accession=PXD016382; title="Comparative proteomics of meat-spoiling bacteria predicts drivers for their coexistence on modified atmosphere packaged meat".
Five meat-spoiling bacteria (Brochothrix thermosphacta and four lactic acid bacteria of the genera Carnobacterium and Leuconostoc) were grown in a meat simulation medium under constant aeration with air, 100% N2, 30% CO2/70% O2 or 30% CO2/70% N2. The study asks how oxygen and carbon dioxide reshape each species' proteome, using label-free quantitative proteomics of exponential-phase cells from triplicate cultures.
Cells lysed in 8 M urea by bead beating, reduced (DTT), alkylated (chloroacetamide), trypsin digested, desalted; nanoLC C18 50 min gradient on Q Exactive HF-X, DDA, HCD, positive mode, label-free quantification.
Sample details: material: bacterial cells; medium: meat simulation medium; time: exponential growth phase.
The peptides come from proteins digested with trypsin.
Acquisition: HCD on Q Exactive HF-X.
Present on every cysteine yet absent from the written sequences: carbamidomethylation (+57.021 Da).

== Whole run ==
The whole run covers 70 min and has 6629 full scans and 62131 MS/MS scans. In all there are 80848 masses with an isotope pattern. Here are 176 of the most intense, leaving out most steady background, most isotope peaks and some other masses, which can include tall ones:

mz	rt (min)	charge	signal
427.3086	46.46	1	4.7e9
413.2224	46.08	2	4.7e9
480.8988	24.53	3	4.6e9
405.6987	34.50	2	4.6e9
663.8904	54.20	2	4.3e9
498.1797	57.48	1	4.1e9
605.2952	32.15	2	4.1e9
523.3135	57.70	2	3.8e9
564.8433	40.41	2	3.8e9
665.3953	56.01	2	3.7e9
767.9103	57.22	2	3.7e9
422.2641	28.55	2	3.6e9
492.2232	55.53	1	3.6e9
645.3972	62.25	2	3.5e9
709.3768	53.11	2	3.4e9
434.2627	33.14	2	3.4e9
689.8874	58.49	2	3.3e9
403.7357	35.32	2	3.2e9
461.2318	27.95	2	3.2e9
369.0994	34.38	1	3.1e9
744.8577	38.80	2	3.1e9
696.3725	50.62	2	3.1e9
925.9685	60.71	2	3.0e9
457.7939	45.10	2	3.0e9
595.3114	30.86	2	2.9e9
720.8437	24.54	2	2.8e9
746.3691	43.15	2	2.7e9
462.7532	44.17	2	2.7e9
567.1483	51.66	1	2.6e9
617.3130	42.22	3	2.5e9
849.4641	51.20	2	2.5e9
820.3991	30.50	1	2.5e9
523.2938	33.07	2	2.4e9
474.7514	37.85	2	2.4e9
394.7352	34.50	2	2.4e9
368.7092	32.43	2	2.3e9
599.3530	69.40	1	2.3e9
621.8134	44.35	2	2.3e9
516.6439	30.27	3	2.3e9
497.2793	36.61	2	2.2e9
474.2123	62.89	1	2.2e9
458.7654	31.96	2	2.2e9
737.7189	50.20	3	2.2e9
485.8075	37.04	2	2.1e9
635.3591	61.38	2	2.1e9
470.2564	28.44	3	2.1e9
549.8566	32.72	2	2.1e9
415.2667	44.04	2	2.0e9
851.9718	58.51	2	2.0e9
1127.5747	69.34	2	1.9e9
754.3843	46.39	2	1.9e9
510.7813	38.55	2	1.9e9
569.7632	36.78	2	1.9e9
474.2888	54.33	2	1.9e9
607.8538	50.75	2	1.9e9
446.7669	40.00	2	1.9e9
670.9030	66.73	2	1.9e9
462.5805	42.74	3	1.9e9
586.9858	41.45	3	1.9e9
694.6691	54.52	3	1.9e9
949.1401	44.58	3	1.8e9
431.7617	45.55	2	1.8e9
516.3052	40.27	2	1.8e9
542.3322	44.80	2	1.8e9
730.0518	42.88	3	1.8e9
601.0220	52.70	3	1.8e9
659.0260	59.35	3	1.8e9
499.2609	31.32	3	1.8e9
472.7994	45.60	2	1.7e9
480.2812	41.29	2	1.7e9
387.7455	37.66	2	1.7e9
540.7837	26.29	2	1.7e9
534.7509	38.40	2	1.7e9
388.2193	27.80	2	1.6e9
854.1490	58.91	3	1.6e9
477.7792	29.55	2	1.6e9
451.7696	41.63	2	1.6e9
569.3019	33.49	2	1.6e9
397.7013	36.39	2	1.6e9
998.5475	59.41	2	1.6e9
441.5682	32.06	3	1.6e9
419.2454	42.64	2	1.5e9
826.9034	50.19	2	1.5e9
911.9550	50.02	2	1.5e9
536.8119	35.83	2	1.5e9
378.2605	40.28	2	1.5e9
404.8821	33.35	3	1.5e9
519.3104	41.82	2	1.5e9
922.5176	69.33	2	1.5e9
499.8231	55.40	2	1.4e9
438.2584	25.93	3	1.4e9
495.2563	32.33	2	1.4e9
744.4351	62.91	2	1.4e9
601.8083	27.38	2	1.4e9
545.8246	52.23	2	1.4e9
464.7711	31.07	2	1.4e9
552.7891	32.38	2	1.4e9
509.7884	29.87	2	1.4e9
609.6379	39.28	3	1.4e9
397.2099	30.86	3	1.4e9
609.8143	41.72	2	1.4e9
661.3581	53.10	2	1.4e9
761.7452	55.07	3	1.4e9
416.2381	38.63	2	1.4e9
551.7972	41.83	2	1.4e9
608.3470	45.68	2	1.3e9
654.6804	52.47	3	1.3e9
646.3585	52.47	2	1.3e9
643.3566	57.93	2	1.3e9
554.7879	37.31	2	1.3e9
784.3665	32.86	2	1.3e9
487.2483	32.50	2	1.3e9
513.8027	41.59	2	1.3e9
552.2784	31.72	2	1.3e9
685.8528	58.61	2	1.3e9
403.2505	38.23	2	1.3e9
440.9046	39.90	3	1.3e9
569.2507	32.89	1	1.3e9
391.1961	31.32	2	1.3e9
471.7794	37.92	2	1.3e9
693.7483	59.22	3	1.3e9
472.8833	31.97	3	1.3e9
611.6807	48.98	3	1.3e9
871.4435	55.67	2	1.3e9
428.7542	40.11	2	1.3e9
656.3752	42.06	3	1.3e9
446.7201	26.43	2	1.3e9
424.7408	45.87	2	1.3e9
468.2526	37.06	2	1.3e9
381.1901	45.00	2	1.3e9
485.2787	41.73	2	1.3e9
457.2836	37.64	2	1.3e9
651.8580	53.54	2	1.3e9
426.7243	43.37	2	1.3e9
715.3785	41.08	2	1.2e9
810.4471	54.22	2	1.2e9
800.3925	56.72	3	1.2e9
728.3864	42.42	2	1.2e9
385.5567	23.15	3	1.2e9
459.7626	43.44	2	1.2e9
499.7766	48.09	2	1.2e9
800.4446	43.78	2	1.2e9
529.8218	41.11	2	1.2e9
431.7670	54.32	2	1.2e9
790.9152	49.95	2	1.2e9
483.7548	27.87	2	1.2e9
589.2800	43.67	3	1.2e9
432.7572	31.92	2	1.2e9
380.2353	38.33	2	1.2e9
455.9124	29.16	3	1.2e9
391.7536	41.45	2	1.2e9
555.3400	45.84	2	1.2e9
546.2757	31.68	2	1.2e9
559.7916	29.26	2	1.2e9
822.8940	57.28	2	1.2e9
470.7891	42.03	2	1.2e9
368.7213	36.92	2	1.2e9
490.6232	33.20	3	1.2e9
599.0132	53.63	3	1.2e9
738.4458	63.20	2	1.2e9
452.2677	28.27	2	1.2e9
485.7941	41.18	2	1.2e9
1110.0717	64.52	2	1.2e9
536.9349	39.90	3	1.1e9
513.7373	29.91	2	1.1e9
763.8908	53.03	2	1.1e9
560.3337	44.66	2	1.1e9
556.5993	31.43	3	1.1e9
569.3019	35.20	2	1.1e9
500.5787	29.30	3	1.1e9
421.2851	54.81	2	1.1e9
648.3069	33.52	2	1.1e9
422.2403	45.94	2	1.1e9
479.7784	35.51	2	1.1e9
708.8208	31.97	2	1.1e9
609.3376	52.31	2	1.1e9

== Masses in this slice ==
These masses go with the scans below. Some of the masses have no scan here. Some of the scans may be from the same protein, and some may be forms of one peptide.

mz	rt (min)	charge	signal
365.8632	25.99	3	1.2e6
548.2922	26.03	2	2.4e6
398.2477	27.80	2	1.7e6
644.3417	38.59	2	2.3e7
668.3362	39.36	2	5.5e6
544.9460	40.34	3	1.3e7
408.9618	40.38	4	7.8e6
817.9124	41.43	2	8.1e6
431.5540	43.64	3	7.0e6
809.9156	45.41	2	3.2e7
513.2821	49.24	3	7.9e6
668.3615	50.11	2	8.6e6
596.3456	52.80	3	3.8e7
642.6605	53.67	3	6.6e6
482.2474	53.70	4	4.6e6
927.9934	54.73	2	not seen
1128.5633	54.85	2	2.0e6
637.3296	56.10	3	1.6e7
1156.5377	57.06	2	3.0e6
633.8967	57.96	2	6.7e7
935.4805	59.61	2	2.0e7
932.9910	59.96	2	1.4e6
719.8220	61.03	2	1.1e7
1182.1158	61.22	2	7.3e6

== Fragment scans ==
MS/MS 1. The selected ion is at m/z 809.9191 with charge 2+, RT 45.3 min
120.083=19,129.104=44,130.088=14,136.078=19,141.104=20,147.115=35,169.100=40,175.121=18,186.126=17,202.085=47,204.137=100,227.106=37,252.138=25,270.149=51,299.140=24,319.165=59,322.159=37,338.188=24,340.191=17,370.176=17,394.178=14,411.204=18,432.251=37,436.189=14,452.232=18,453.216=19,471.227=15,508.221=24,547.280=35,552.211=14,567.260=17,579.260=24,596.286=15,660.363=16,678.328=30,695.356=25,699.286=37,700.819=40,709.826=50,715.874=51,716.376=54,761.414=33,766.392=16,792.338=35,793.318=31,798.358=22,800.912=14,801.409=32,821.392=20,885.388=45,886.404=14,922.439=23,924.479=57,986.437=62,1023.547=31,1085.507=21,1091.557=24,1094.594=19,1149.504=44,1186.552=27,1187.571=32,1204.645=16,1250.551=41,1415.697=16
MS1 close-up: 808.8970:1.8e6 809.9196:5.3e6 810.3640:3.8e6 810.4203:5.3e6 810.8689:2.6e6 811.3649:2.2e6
Identified fragments: y1 +K (147.115); y9 (1091.557); y10 +L (1204.645); y12²⁺ +PE (715.874); y1-H2O (129.104); y1-NH3 (130.088); y6-NH3 (716.376); precursor-H2O²⁺ (800.912); precursor-NH3²⁺ (801.409)
Possible sequences:
- TSPELTQENLEMVK [probable]
From: Pitrilysin family protein (RAK27_06500, A0AAW9K7N5)
Further peaks fit a co-eluting peptide: SNPATYTSVFDDM[+15.9949]R, charge 2, m/z 810.37; its peaks: y1 (175.121); b2 (202.085); b3 (299.140); y2 (322.159); b4 (370.176); b5 (471.227); y5 (699.286); y6 (798.358); y7 (885.388); y8 (986.437); y9 (1149.504); y10 (1250.551)

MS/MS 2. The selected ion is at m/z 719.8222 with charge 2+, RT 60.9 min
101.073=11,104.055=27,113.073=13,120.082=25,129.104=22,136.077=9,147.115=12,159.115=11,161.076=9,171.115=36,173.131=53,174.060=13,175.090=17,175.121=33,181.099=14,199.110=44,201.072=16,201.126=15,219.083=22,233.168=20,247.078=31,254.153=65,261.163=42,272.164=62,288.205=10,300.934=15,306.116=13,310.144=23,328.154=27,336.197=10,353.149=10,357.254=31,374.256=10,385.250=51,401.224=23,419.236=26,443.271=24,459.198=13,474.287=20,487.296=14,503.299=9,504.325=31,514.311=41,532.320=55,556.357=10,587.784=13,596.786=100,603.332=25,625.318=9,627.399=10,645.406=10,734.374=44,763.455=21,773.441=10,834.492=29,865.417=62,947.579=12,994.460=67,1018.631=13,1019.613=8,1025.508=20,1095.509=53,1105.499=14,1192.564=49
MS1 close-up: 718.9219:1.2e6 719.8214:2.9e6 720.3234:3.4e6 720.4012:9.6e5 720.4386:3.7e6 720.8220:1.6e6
Identified fragments: y1 +R (175.121); y2 +I (288.205); y3 +W (474.287); y4 +E (603.332); y5 +M (734.374); y6 +M (865.417); y7 +E (994.460); y8 +T (1095.509); y9 +P (1192.564); y9²⁺ (596.786); b2 +MD (247.078); y9-H2O²⁺ (587.784); a2 (219.083); internal-PTE-H2O (310.144); internal-PTE (328.154); internal-PTEM (459.198); imm(M) (104.055)
Possible sequences:
- MDPTEMMEWIR [confident]
From: Pitrilysin family protein (RAK27_06500, A0AAW9K7N5)

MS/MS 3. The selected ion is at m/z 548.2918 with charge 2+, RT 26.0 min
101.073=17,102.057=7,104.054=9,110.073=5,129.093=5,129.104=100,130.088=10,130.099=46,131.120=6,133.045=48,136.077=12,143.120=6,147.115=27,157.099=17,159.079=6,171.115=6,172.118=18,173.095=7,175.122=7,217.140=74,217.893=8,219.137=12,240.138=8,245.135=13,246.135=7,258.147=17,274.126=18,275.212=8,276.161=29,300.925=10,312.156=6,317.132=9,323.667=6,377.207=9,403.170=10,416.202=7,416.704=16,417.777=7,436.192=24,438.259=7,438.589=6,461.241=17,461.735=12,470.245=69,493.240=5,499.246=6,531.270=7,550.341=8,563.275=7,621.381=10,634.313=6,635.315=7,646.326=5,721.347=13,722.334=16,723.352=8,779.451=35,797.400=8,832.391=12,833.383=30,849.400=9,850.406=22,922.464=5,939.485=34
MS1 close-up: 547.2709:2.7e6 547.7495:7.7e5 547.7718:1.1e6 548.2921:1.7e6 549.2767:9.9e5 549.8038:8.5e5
Identified fragments: y1 +K (147.115); y2 +K (275.212); y4 +FQ (550.341); y5 +A (621.381); y7 +GT (779.451); y8 +C (939.485); y8²⁺ (470.245); b2 +GV (157.099); b3 +C (317.132); y1-NH3 (130.088); y8-NH3 (922.464); y8-H2O²⁺ (461.241); y8-NH3²⁺ (461.735); a2 (129.104); imm(Q) (101.073); imm(C(cam)) (133.045)
Possible sequences:
- GVCGTAFQKK [confident]
From: GAF domain-containing protein (RAK27_16250, A0AAW9JTM6)

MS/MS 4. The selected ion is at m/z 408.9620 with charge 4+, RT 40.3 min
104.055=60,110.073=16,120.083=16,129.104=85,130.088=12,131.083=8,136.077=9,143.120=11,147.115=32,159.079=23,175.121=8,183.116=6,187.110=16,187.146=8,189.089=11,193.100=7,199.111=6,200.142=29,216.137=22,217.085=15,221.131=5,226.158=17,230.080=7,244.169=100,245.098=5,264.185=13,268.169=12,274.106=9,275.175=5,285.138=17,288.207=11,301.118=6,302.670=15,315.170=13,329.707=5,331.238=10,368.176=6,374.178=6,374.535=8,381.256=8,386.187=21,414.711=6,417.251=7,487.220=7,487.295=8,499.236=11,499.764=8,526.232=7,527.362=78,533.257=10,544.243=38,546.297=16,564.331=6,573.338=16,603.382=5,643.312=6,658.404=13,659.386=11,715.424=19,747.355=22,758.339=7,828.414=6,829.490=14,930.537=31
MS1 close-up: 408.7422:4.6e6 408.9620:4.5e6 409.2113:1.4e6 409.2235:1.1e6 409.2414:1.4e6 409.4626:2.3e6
Identified fragments: y1 +K (147.115); y2 +P (244.169); y4 +KD (487.295); b3 +TFH (386.187); b4 +F (533.257); b6 +VD (747.355); b6²⁺ (374.178); y1-H2O (129.104); y1-NH3 (130.088); y2-H2O (226.158); b3-H2O (368.176); b7-H2O (828.414); b7-H2O²⁺ (414.711); a2 (221.131); internal-GGD (230.080); internal-GGDA (301.118); internal-DAK (315.170); internal-HFVD (499.236); imm(H) (110.073); imm(F) (120.083)
Possible sequences:
- TFHFVDVGGDAKDPK [probable]
From: Pitrilysin family protein (RAK27_06500, A0AAW9K7N5)
Further peaks fit a co-eluting peptide: TGMPVALK, charge 2, m/z 408.74; its peaks: b2 (159.079); y3 (331.238); y5 (527.362); y6 (658.404); y7 (715.424)

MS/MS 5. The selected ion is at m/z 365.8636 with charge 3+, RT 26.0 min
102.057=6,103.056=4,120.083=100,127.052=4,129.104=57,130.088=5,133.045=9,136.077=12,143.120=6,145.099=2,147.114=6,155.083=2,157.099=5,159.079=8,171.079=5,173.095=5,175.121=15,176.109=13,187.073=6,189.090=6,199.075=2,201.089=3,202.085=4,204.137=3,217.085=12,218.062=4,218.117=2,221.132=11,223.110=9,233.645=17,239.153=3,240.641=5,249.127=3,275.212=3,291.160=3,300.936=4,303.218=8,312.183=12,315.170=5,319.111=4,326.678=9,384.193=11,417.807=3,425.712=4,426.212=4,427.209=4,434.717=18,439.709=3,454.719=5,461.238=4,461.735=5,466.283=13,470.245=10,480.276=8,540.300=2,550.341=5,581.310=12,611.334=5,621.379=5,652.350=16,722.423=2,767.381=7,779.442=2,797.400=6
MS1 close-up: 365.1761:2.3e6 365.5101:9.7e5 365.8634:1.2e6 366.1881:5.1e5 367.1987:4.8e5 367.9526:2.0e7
The same neutral mass as scan 3, at another charge and at about the same time. Shared peaks include scan 3's b2, y1, y2, y4, y5, y7 and y8²⁺.
Identified fragments: y1 +K (147.114); y2 +K (275.212); y4 +FQ (550.341); y5 +A (621.379); y6 +T (722.423); y7 +G (779.442); y8²⁺ +C (470.245); b2 +GV (157.099); y1-NH3 (130.088); y8-H2O²⁺ (461.238); y8-NH3²⁺ (461.735); a2 (129.104); internal-CGT (319.111); imm(F) (120.083); imm(C(cam)) (133.045)
Possible sequences:
- GVCGTAFQKK [confident]
From: GAF domain-containing protein (RAK27_16250, A0AAW9JTM6)

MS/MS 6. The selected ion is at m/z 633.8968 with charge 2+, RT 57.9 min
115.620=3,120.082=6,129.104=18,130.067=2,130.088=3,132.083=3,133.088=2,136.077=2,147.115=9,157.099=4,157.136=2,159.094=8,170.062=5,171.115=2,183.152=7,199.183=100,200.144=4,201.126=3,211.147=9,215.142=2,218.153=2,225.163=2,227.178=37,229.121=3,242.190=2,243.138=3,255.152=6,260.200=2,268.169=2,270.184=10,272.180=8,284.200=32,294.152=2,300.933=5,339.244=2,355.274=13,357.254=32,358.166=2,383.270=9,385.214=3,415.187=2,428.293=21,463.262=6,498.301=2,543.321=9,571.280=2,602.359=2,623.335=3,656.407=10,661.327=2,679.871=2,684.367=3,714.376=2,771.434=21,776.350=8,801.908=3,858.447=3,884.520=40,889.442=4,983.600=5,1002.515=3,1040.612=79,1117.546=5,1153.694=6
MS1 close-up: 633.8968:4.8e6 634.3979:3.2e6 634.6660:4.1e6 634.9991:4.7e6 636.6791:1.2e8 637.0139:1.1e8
Identified fragments: y1 +K (147.115); y2 +I (260.200); y3 +P (357.254); y4 +A (428.293); y5 +D (543.321); y6 +I (656.407); y7 +D (771.434); y8 +L (884.520); y10 +GV (1040.612); y11 +I (1153.694); b2 +II (227.178); b3 +G (284.200); b4 +V (383.270); y1-H2O (129.104); y1-NH3 (130.088); y2-H2O (242.190); y3-H2O (339.244); a2 (199.183); a4 (355.274); internal-GV (157.099); internal-IG (171.115); internal-PI-CO (183.152); internal-LD-CO (201.126); internal-PI (211.147); internal-LD (229.121); internal-IGV (270.184); internal-GVLD (385.214); internal-DIDA (415.187)
Possible sequences:
- IIGVLDIDAPIK [probable]
From: GAF domain-containing protein (RAK27_16250, A0AAW9JTM6)

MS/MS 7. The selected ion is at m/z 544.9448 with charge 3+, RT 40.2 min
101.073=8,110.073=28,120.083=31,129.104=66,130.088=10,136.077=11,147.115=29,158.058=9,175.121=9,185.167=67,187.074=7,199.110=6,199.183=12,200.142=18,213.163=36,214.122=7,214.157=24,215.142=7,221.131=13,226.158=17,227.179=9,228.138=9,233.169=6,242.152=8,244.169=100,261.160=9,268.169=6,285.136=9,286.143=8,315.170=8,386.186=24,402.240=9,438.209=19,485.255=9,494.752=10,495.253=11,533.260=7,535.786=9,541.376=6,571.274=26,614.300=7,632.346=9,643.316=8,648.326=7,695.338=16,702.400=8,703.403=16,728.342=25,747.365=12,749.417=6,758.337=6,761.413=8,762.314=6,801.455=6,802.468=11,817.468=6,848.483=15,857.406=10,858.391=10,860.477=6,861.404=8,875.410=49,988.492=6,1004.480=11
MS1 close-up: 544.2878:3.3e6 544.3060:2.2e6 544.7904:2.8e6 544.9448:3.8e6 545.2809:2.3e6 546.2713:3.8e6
Same neutral mass as scan 4, in a different charge state and at about the same time. Recurring here: scan 4's b3, b4, b6, y1 and y2.
Identified fragments: y1 +K (147.115); y2 +P (244.169); b3 +TFH (386.186); b4 +F (533.260); b6 +VD (747.365); b13²⁺ (695.338); y1-H2O (129.104); y1-NH3 (130.088); y2-H2O (226.158); a2 (221.131); internal-VGG (214.122); internal-DAK (315.170); imm(H) (110.073); imm(F) (120.083)
Possible sequences:
- TFHFVDVGGDAKDPK [probable]
From: Pitrilysin family protein (RAK27_06500, A0AAW9K7N5)

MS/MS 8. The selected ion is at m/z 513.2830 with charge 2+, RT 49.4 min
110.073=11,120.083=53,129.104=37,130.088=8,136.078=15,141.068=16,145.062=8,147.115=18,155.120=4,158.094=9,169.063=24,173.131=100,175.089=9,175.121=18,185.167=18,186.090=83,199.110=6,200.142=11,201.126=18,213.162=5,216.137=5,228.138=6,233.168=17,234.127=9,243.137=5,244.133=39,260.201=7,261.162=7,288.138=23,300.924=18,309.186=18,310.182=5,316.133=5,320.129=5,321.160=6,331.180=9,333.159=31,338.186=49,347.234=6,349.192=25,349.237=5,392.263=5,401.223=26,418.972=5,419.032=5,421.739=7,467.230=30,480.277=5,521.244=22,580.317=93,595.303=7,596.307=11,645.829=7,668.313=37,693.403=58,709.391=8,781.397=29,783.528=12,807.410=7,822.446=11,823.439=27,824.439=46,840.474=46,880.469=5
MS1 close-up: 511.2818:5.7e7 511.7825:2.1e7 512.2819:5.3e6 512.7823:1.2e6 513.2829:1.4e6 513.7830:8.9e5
Identified fragments: no assignments
Possible sequences: unidentified

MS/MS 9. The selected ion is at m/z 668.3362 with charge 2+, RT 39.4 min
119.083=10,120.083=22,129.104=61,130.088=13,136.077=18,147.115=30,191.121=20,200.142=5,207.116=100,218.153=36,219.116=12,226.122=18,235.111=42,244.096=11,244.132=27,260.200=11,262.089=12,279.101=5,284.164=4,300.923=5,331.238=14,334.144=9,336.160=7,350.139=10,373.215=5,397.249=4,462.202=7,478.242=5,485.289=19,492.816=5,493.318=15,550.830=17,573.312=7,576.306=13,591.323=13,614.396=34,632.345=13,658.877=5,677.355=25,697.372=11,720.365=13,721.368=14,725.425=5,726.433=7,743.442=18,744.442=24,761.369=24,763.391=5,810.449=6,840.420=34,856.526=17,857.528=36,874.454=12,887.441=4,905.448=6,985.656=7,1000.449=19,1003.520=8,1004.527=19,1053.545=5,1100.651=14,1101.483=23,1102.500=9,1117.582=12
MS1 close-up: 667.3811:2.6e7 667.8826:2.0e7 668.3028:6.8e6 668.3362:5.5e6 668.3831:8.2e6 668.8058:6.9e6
Identified fragments: y4 (485.289); y6 +EM[+15.9949] (761.369); y7 +I (874.454); b2 +AF (219.116); b3 +D (334.144); b4 +Q (462.202); y6-CH4SO (697.372); y9-CH4SO (1053.545); a2 (191.121); imm(F) (120.083)
Possible sequences:
- AFDQIEM[+15.9949]PVNR [probable]
From: Pitrilysin family protein (RAK27_06500, A0AAW9K7N5)
Further peaks fit a co-eluting peptide: AYDKLEPSVIAK, charge 2, m/z 667.38; its peaks: y1 (147.115); y2 (218.153); b2 (235.111); y3 (331.238); b3 (350.139); b5 (591.323); y6 (614.396); b6 (720.365); y7 (743.442); y8 (856.526); b9 (1003.520)

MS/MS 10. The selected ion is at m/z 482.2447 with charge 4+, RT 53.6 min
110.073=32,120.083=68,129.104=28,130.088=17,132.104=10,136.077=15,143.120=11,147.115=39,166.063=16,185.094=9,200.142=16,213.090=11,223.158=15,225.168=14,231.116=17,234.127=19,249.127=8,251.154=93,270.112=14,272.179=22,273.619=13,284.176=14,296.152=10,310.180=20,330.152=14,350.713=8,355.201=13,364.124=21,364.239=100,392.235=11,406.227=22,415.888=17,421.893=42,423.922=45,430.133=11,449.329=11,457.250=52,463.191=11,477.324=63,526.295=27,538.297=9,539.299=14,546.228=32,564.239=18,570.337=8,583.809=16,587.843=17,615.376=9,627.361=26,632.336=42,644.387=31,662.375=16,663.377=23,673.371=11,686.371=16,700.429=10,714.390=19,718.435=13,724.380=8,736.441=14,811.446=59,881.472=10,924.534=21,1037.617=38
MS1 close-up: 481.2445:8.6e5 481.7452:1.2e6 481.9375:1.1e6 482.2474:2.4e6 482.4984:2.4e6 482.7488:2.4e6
Identified fragments: y1 +K (147.115); y2 +H (284.176); y5 +FLE (673.371); y7 +AH (881.472); y10²⁺ +DGI (583.809); y11²⁺ +P (632.336); y11³⁺ (421.893); b3 +SEM[+15.9949] (364.124); b4 +V (463.191); b5 +T (564.239); y1-H2O (129.104); y1-NH3 (130.088); b5-H2O (546.228); internal-PDG (270.112); imm(H) (110.073); imm(F) (120.083)
Possible sequences:
- SEM[+15.9949]VTVPDGIAHFLEHK [probable]
From: Pitrilysin family protein (RAK27_06500, A0AAW9K7N5)

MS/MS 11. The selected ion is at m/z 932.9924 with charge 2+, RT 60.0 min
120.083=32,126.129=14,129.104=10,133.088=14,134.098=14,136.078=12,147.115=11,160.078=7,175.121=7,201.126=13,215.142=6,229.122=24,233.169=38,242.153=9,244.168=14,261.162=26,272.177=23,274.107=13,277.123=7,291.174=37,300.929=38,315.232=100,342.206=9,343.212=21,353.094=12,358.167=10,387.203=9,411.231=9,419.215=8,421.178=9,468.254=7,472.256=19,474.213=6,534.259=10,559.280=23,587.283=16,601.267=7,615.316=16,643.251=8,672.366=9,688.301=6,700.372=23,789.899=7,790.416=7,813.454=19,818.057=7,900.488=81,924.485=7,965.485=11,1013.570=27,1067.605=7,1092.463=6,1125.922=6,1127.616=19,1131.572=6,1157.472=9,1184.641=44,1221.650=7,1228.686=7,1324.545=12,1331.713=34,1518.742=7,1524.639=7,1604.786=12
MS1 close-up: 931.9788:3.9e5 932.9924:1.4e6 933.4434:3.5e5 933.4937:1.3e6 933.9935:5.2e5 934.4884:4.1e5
Identified fragments: y1 +R (175.121); y2 +P (272.177); y3 +A (343.212); y4 +E (472.256); y5 +D (587.283); y6 +L (700.372); y7 +I (813.454); y8 +S (900.488); y9 +I (1013.570); y10 +N (1127.616); y11 +G (1184.641); y12 +F (1331.713); y15 +SGE (1604.786); b2 +LF (261.162); b5 +SGE (534.259); b9 (965.485); b4-H2O (387.203); a2 (233.169); precursor-NH3²⁺ (924.485); internal-IS (201.126); internal-LD (229.122); internal-SGE (274.107); internal-EF (277.123); internal-ILD (342.206); internal-LDE (358.167); internal-FSGE (421.178); imm(F) (120.083)
Possible sequences:
- LFSGEFGNISILDEAPR [confident]
From: Helix-turn-helix domain-containing protein (RAK27_03235, A0AAW9K1J6)

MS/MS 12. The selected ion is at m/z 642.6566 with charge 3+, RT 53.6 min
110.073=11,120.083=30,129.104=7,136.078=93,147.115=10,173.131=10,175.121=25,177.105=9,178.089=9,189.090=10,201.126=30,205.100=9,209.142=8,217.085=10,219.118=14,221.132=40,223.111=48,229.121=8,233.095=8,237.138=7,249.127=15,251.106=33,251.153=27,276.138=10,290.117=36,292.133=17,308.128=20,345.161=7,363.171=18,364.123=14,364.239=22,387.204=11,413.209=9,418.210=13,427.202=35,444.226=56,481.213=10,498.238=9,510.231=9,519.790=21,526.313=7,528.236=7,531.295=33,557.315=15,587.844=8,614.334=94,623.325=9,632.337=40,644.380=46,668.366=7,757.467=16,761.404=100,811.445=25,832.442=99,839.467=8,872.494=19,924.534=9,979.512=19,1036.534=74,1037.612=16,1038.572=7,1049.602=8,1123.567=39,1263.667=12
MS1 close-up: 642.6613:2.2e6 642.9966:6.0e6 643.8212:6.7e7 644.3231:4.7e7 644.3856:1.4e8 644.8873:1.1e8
Same neutral mass as scan 10, at another charge and at about the same time. Shared peaks include that scan's b3, y1 and y11²⁺.
Identified fragments: y1 +K (147.115); y11 (1263.667); y11²⁺ (632.337); b2 +SE (217.085); b3 +M[+15.9949] (364.123); y1-H2O (129.104); y11-H2O²⁺ (623.325); a2 (189.090); imm(H) (110.073); imm(F) (120.083)
Possible sequences:
- SEM[+15.9949]VTVPDGIAHFLEHK [probable]
From: Pitrilysin family protein (RAK27_06500, A0AAW9K7N5)

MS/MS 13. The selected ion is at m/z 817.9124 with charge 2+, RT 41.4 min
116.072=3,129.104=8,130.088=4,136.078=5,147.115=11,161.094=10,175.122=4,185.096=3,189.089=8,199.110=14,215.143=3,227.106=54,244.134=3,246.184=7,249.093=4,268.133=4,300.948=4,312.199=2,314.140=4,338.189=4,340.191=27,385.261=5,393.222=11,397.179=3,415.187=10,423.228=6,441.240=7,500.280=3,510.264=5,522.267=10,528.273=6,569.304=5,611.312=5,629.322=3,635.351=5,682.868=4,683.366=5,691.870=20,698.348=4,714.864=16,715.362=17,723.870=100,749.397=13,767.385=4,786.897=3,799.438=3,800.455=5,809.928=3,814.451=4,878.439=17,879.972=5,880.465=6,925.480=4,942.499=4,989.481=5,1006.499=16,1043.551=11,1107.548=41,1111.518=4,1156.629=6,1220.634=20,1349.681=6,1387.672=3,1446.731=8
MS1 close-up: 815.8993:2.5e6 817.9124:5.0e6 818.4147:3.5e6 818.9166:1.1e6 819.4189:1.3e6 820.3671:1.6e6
Relative to scan 1, the neutral mass is about 15.99 Da heavier. Recurring here: scan 1's y1. Moved by the same mass, divided by the ion's charge: that scan's y9 to 1107.548, y10 to 1220.634, y12²⁺ to 723.870.
Identified fragments: y1 +K (147.115); y2 +V (246.184); y3 +M[+15.9949] (393.222); y4 +E (522.267); y5 +L (635.351); y6 +N (749.397); y7 +E (878.439); y8 +Q (1006.499); y9 +T (1107.548); y10 +L (1220.634); y11 +E (1349.681); y12 +P (1446.731); y12²⁺ (723.870); y13²⁺ +S (767.385); b2 +TS (189.089); b4 +PE (415.187); b5 +L (528.273); b6 +T (629.322); y1-H2O (129.104); y1-NH3 (130.088); y8-CH4SO (942.499); y8-NH3 (989.481); y9-CH4SO (1043.551); y10-CH4SO (1156.629); y12-CH4SO²⁺ (691.870); y12-H2O²⁺ (714.864); y12-NH3²⁺ (715.362); b3-H2O (268.133); b4-H2O (397.179); b5-H2O (510.264); b6-H2O (611.312); a2 (161.094); a5 (500.280); internal-SP (185.096); internal-PE-CO (199.110); internal-LT (215.143); internal-PE (227.106); internal-SPE (314.140); internal-PEL (340.191); internal-PELT (441.240); internal-PELTQ (569.304); internal-PELTQE (698.348)
Possible sequences:
- TSPELTQENLEM[+15.9949]VK [confident]
From: Pitrilysin family protein (RAK27_06500, A0AAW9K7N5)

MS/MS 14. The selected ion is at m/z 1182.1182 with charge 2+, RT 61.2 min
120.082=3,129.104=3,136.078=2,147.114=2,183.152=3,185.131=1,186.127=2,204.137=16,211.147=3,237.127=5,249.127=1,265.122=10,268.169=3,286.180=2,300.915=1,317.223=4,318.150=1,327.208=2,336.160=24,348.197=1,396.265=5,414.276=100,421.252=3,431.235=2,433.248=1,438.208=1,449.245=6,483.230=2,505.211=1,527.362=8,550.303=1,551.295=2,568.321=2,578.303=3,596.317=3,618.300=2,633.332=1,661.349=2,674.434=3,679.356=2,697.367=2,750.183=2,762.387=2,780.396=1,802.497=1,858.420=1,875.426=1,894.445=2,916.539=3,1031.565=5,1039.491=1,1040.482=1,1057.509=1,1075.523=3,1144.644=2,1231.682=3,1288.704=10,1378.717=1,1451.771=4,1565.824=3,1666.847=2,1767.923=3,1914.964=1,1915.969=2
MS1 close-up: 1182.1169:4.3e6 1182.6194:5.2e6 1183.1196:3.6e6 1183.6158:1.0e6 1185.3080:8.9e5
Identified fragments: y1 +K (147.114); y2 +G (204.137); y3 +L (317.223); y4 +P (414.276); y5 +I (527.362); y6 +F (674.434); y7 +Q (802.497); y8 +N (916.539); y9 +D (1031.565); y10 +I (1144.644); y11 +S (1231.682); y12 +G (1288.704); y13 +Y (1451.771); y14 +N (1565.824); y15 +T (1666.847); y16 +T (1767.923); y17 +F (1914.964); b2 +TY (265.122); b3 +A (336.160); b4 +L (449.245); b5 +F (596.317); b6 +T (697.367); b9 +TNY (1075.523); y1-H2O (129.104); y2-H2O (186.127); y4-H2O (396.265); b3-H2O (318.150); b4-H2O (431.235); b5-H2O (578.303); b6-H2O (679.356); b7-H2O (780.396); b8-H2O (894.445); b9-H2O (1057.509); a2 (237.127); a4 (421.252); a5 (568.321); internal-IP-CO (183.152); internal-AL (185.131); internal-IP (211.147); internal-FT (249.127); internal-PLG (268.169); internal-YAL (348.197); internal-ALFT (433.248); internal-DNQF (505.211); imm(F) (120.082); imm(Y) (136.078); y17 iso1 (1915.969)
Possible sequences:
- TYALFTTNYGSIDNQFIPLGK [confident]
From: Pitrilysin family protein (RAK27_06500, A0AAW9K7N5)

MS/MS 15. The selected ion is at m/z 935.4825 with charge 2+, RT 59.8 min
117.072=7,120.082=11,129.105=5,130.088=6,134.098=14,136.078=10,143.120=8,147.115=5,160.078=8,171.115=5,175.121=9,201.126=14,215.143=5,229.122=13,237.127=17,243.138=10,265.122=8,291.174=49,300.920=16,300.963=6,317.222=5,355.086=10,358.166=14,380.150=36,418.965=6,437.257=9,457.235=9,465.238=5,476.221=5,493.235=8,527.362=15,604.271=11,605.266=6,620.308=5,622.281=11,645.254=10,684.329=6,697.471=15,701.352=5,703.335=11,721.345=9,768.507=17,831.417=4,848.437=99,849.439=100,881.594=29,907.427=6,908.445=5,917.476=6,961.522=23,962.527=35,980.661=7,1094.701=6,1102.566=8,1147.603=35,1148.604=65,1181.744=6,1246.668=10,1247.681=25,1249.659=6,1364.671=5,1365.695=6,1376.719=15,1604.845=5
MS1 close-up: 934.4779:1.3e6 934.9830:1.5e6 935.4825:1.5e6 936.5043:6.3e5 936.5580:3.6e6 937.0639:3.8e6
Identified fragments: no assignments
Possible sequences: no peptide assigned

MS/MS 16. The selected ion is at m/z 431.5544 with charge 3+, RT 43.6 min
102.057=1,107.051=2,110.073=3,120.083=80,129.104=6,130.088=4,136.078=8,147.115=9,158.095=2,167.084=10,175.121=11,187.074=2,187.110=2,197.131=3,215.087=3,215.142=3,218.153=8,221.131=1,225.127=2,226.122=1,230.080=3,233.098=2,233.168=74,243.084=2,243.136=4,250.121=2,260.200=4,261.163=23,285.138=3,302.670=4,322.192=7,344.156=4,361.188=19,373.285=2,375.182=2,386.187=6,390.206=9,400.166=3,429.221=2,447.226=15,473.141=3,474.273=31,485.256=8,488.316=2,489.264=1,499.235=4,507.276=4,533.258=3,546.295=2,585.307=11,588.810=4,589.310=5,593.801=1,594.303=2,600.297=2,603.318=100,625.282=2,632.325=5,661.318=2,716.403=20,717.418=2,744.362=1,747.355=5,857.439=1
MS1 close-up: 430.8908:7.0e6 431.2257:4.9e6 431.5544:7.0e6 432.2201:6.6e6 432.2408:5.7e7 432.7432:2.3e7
Compared with scan 7, the neutral mass is about 340.17 Da lighter. The peaks in common include scan 7's b3, b4, b6 and y1.
Identified fragments: y1 +K (147.115); y2 +A (218.153); y4 +GD (390.206); y5 +G (447.226); y6 +V (546.295); y7 +D (661.318); b3 +TFH (386.187); b4 +F (533.258); b5 +V (632.325); b6 +D (747.355); y1-H2O (129.104); y1-NH3 (130.088); a2 (221.131); internal-GGD (230.080); internal-HFVD (499.235); imm(H) (110.073); imm(F) (120.083)
Possible sequences:
- TFHFVDVGGDAK [confident]
From: Pitrilysin family protein (RAK27_06500, A0AAW9K7N5)

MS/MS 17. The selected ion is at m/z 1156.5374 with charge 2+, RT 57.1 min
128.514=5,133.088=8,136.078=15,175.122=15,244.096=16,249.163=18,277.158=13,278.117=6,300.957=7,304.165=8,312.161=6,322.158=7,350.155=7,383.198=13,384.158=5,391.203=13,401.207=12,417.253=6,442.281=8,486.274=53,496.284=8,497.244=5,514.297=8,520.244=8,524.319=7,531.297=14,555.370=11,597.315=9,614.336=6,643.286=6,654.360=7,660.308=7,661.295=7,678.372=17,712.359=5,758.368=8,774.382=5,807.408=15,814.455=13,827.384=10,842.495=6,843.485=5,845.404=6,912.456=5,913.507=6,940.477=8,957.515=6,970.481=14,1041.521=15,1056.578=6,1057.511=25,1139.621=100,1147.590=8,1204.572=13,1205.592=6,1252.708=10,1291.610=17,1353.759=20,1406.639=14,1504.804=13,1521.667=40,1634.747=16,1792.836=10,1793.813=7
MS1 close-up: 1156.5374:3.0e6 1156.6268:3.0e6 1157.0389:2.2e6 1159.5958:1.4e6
Identified fragments: y1 +R (175.122); y2 +E (304.165); y3 +L (417.253); y4 +N (531.297); y5 +F (678.372); y6 +E (807.408); y7 +Y (970.481); y8 +S (1057.511); y9 +F (1204.572); y10 +S (1291.610); y11 +D (1406.639); y12 +D (1521.667); y13 +I (1634.747); y15 +GT (1792.836); b2 +LY (277.158); b3 +N (391.203); b4 +E (520.244); b6-H2O (660.308); b6-NH3 (661.295); b7-NH3 (774.382); a2 (249.163); internal-EGTI (401.207); imm(Y) (136.078)
Possible sequences:
- LYNEGTIDDSFSYEFNLER [confident]
From: Pitrilysin family protein (RAK27_06500, A0AAW9K7N5)

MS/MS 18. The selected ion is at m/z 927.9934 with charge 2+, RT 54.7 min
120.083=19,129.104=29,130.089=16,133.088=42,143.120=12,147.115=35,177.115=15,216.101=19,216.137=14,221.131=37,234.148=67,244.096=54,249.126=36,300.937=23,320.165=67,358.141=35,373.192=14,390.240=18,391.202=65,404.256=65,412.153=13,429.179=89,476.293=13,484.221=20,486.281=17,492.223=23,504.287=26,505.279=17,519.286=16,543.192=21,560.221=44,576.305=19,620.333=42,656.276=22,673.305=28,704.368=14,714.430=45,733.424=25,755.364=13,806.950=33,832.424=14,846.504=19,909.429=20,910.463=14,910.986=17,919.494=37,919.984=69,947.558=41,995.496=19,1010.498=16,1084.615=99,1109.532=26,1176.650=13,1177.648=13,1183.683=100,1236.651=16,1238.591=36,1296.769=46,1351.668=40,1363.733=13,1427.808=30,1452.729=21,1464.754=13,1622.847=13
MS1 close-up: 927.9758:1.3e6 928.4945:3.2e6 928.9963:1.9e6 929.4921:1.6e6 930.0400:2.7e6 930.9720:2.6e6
Identified fragments: no assignments
Possible sequences: unknown

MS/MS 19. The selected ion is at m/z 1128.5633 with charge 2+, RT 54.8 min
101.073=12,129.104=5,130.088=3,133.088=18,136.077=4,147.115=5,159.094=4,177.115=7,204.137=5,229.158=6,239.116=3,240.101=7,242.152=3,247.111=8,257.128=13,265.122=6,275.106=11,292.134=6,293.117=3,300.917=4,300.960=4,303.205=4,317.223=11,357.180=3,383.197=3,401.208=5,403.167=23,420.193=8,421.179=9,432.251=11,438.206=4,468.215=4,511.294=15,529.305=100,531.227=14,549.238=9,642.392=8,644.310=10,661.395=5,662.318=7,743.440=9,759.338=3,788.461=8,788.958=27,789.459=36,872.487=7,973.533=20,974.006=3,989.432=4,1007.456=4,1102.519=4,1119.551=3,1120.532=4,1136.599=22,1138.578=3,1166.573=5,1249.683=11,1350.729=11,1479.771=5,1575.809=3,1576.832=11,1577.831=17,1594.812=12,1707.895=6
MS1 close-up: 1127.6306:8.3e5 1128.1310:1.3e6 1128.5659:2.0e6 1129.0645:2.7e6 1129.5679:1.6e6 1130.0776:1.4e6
Identified fragments: y1 +K (147.115); y3 +GL (317.223); y4 +N[+0.9840] (432.251); y5 +P (529.305); y6 +L (642.392); y7 +T (743.440); y8 +E (872.487); y9 +T (973.533); y10 +Y (1136.599); y11 +L (1249.683); y12 +T (1350.729); y13 +E (1479.771); y14 +D (1594.812); y15 +L (1707.895); b2 +EY (293.117); b3 +Q (421.179); b4 +Q (549.238); b5 +L (662.318); b9 (1120.532); y1-H2O (129.104); y1-NH3 (130.088); b2-H2O (275.106); b3-H2O (403.167); b4-H2O (531.227); b5-H2O (644.310); b6-H2O (759.338); b8-H2O (989.432); b9-H2O (1102.519); a2 (265.122); precursor-H2O²⁺ (1119.551); internal-QL (242.152); internal-QQ (257.128); internal-YQ (292.134); internal-QLD (357.180); internal-LPN[+0.9840]G (383.197); internal-YQQ (420.193); imm(Q) (101.073); imm(Y) (136.077)
Possible sequences:
- EYQQLDETLYTETLPN[+0.9840]GLK [confident]
From: Pitrilysin family protein (RAK27_06500, A0AAW9K7N5)

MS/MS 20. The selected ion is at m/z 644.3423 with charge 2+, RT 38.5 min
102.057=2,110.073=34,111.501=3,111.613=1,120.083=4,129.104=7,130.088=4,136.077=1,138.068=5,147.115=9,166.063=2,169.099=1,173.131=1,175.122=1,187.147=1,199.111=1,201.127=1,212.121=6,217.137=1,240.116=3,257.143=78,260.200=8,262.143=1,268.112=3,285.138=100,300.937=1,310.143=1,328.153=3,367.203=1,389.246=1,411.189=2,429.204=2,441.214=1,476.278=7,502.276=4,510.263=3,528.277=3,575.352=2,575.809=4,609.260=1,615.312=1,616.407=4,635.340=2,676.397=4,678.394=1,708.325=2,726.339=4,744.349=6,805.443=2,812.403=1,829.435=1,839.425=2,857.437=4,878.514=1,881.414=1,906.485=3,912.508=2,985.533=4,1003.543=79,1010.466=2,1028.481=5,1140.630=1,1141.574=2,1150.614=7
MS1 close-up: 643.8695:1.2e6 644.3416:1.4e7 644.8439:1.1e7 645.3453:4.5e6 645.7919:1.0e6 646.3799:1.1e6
Identified fragments: y1 +K (147.115); y2 +I (260.200); y3 +E (389.246); y4 +S (476.278); y5 +V (575.352); y6 +T (676.397); y7 +E (805.443); y8 +T (906.485); y9 +P (1003.543); y9²⁺ (502.276); y10 +F (1150.614); y10²⁺ (575.809); b2 +HF (285.138); b7 (812.403); b9 +SE (1028.481); b10 +I (1141.574); y1-H2O (129.104); y1-NH3 (130.088); y9-H2O (985.533); b8-H2O²⁺ (441.214); b9-H2O (1010.466); a2 (257.143); precursor-H2O²⁺ (635.340); internal-TV-CO (173.131); internal-PT (199.111); internal-TV (201.127); internal-PTE-H2O (310.143); internal-PTE (328.153); internal-PTET (429.204); internal-PTETV (528.277); imm(E) (102.057); imm(H) (110.073); imm(F) (120.083)
Possible sequences:
- HFPTETVSEIK [confident]
From: Pitrilysin family protein (RAK27_06500, A0AAW9K7N5)

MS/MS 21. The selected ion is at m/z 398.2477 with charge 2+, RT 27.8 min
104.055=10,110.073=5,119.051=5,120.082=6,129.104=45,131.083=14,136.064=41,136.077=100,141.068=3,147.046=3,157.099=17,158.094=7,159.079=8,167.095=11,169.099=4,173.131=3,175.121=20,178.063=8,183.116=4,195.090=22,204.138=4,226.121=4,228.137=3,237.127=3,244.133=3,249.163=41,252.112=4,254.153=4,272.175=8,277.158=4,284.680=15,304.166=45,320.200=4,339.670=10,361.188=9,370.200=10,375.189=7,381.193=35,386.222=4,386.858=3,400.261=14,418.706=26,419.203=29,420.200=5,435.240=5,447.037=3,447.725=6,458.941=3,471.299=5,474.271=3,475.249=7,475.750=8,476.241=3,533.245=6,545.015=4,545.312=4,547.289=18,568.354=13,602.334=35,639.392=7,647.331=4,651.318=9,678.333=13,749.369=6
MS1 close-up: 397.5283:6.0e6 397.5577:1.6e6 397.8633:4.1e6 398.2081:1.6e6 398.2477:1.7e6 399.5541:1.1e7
Identified fragments: y2 +GK (204.138); y4 +PV (400.261); y5 +A (471.299); y6 +P (568.354); y6²⁺ (284.680); y7 +A (639.392); y7²⁺ (320.200); b2 +GV (157.099); b3 +A (228.137); a2 (129.104)
Possible sequences:
- GVAPAPVGK [probable]
From: Pitrilysin family protein (RAK27_06500, A0AAW9K7N5)

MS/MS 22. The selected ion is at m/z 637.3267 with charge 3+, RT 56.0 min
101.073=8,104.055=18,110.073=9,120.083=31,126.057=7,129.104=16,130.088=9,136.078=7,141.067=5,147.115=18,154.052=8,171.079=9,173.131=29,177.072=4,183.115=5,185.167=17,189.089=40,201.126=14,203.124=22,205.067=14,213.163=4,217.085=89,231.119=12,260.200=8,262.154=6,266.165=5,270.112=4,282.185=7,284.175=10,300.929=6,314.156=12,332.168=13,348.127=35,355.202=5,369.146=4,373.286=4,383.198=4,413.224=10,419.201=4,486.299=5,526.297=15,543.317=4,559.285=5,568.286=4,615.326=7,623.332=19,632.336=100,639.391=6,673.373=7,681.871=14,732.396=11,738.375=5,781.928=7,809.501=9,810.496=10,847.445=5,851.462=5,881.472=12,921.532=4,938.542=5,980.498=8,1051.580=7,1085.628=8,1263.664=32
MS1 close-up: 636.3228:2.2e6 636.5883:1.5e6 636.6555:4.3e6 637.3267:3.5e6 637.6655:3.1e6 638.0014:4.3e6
Relative to scan 12, this peptide measures about 15.99 Da lighter. Shared peaks include scan 12's b2, y1, y11 and y11²⁺. Moved by the same mass: that scan's b3 to 348.127.
Identified fragments: y1 +K (147.115); y2 +H (284.175); y3 +E (413.224); y5 +FL (673.373); y7 +AH (881.472); y9 +GI (1051.580); y11 +PD (1263.664); y11²⁺ (632.336); y12²⁺ +V (681.871); y13²⁺ +T (732.396); y14²⁺ +V (781.928); y15²⁺ +M (847.445); b2 +SE (217.085); b3 +M (348.127); y1-H2O (129.104); y1-NH3 (130.088); y2-H2O (266.165); y11-H2O²⁺ (623.332); a2 (189.089); internal-VT-CO (173.131); internal-VT-H2O (183.115); internal-VT (201.126); internal-MV-CO (203.124); internal-MV (231.119); internal-PDG (270.112); internal-MVT-H2O (314.156); internal-MVT (332.168); internal-PDGI (383.198); imm(M) (104.055); imm(H) (110.073); imm(F) (120.083)
Possible sequences:
- SEMVTVPDGIAHFLEHK [probable]
From: Pitrilysin family protein (RAK27_06500, A0AAW9K7N5)

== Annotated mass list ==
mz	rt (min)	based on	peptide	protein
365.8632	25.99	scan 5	GVCGTAFQKK	GAF domain-containing protein (A0AAW9JTM6)
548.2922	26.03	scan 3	GVCGTAFQKK	GAF domain-containing protein (A0AAW9JTM6)
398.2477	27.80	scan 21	GVAPAPVGK	Pitrilysin family protein (A0AAW9K7N5)
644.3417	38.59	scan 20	HFPTETVSEIK	Pitrilysin family protein (A0AAW9K7N5)
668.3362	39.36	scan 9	AFDQIEM[+15.9949]PVNR	Pitrilysin family protein (A0AAW9K7N5)
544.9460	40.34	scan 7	TFHFVDVGGDAKDPK	Pitrilysin family protein (A0AAW9K7N5)
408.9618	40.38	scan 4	TFHFVDVGGDAKDPK	Pitrilysin family protein (A0AAW9K7N5)
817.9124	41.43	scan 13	TSPELTQENLEM[+15.9949]VK	Pitrilysin family protein (A0AAW9K7N5)
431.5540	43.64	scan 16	TFHFVDVGGDAK	Pitrilysin family protein (A0AAW9K7N5)
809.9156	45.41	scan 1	TSPELTQENLEMVK	Pitrilysin family protein (A0AAW9K7N5)
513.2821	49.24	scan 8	not assigned	-
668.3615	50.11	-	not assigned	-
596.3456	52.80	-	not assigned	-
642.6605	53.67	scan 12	SEM[+15.9949]VTVPDGIAHFLEHK	Pitrilysin family protein (A0AAW9K7N5)
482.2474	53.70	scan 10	SEM[+15.9949]VTVPDGIAHFLEHK	Pitrilysin family protein (A0AAW9K7N5)
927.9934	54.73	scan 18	not assigned	-
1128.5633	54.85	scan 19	EYQQLDETLYTETLPN[+0.9840]GLK	Pitrilysin family protein (A0AAW9K7N5)
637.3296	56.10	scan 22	SEMVTVPDGIAHFLEHK	Pitrilysin family protein (A0AAW9K7N5)
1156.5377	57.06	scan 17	LYNEGTIDDSFSYEFNLER	Pitrilysin family protein (A0AAW9K7N5)
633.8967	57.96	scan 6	IIGVLDIDAPIK	GAF domain-containing protein (A0AAW9JTM6)
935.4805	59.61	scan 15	not assigned	-
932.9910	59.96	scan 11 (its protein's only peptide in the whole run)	LFSGEFGNISILDEAPR	Helix-turn-helix domain-containing protein (A0AAW9K1J6) (rests on one peptide)
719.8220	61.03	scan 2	MDPTEMMEWIR	Pitrilysin family protein (A0AAW9K7N5)
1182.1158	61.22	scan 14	TYALFTTNYGSIDNQFIPLGK	Pitrilysin family protein (A0AAW9K7N5)

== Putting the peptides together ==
- Scans 1, 2, 4, 7, 9, 10, 12, 13, 14, 16, 17, 19, 20, 21 and 22: 11 peptides of Pitrilysin family protein (RAK27_06500, A0AAW9K7N5). These scans cover residues 5-23, 35-72, 208-218, 235-256, 265-273, 300-333 and 348-361 of its 433 residues.
- Scans 3, 5 and 6: 2 peptides of GAF domain-containing protein (RAK27_16250, A0AAW9JTM6). These scans cover residues 76-85 and 120-131 of its 155 residues.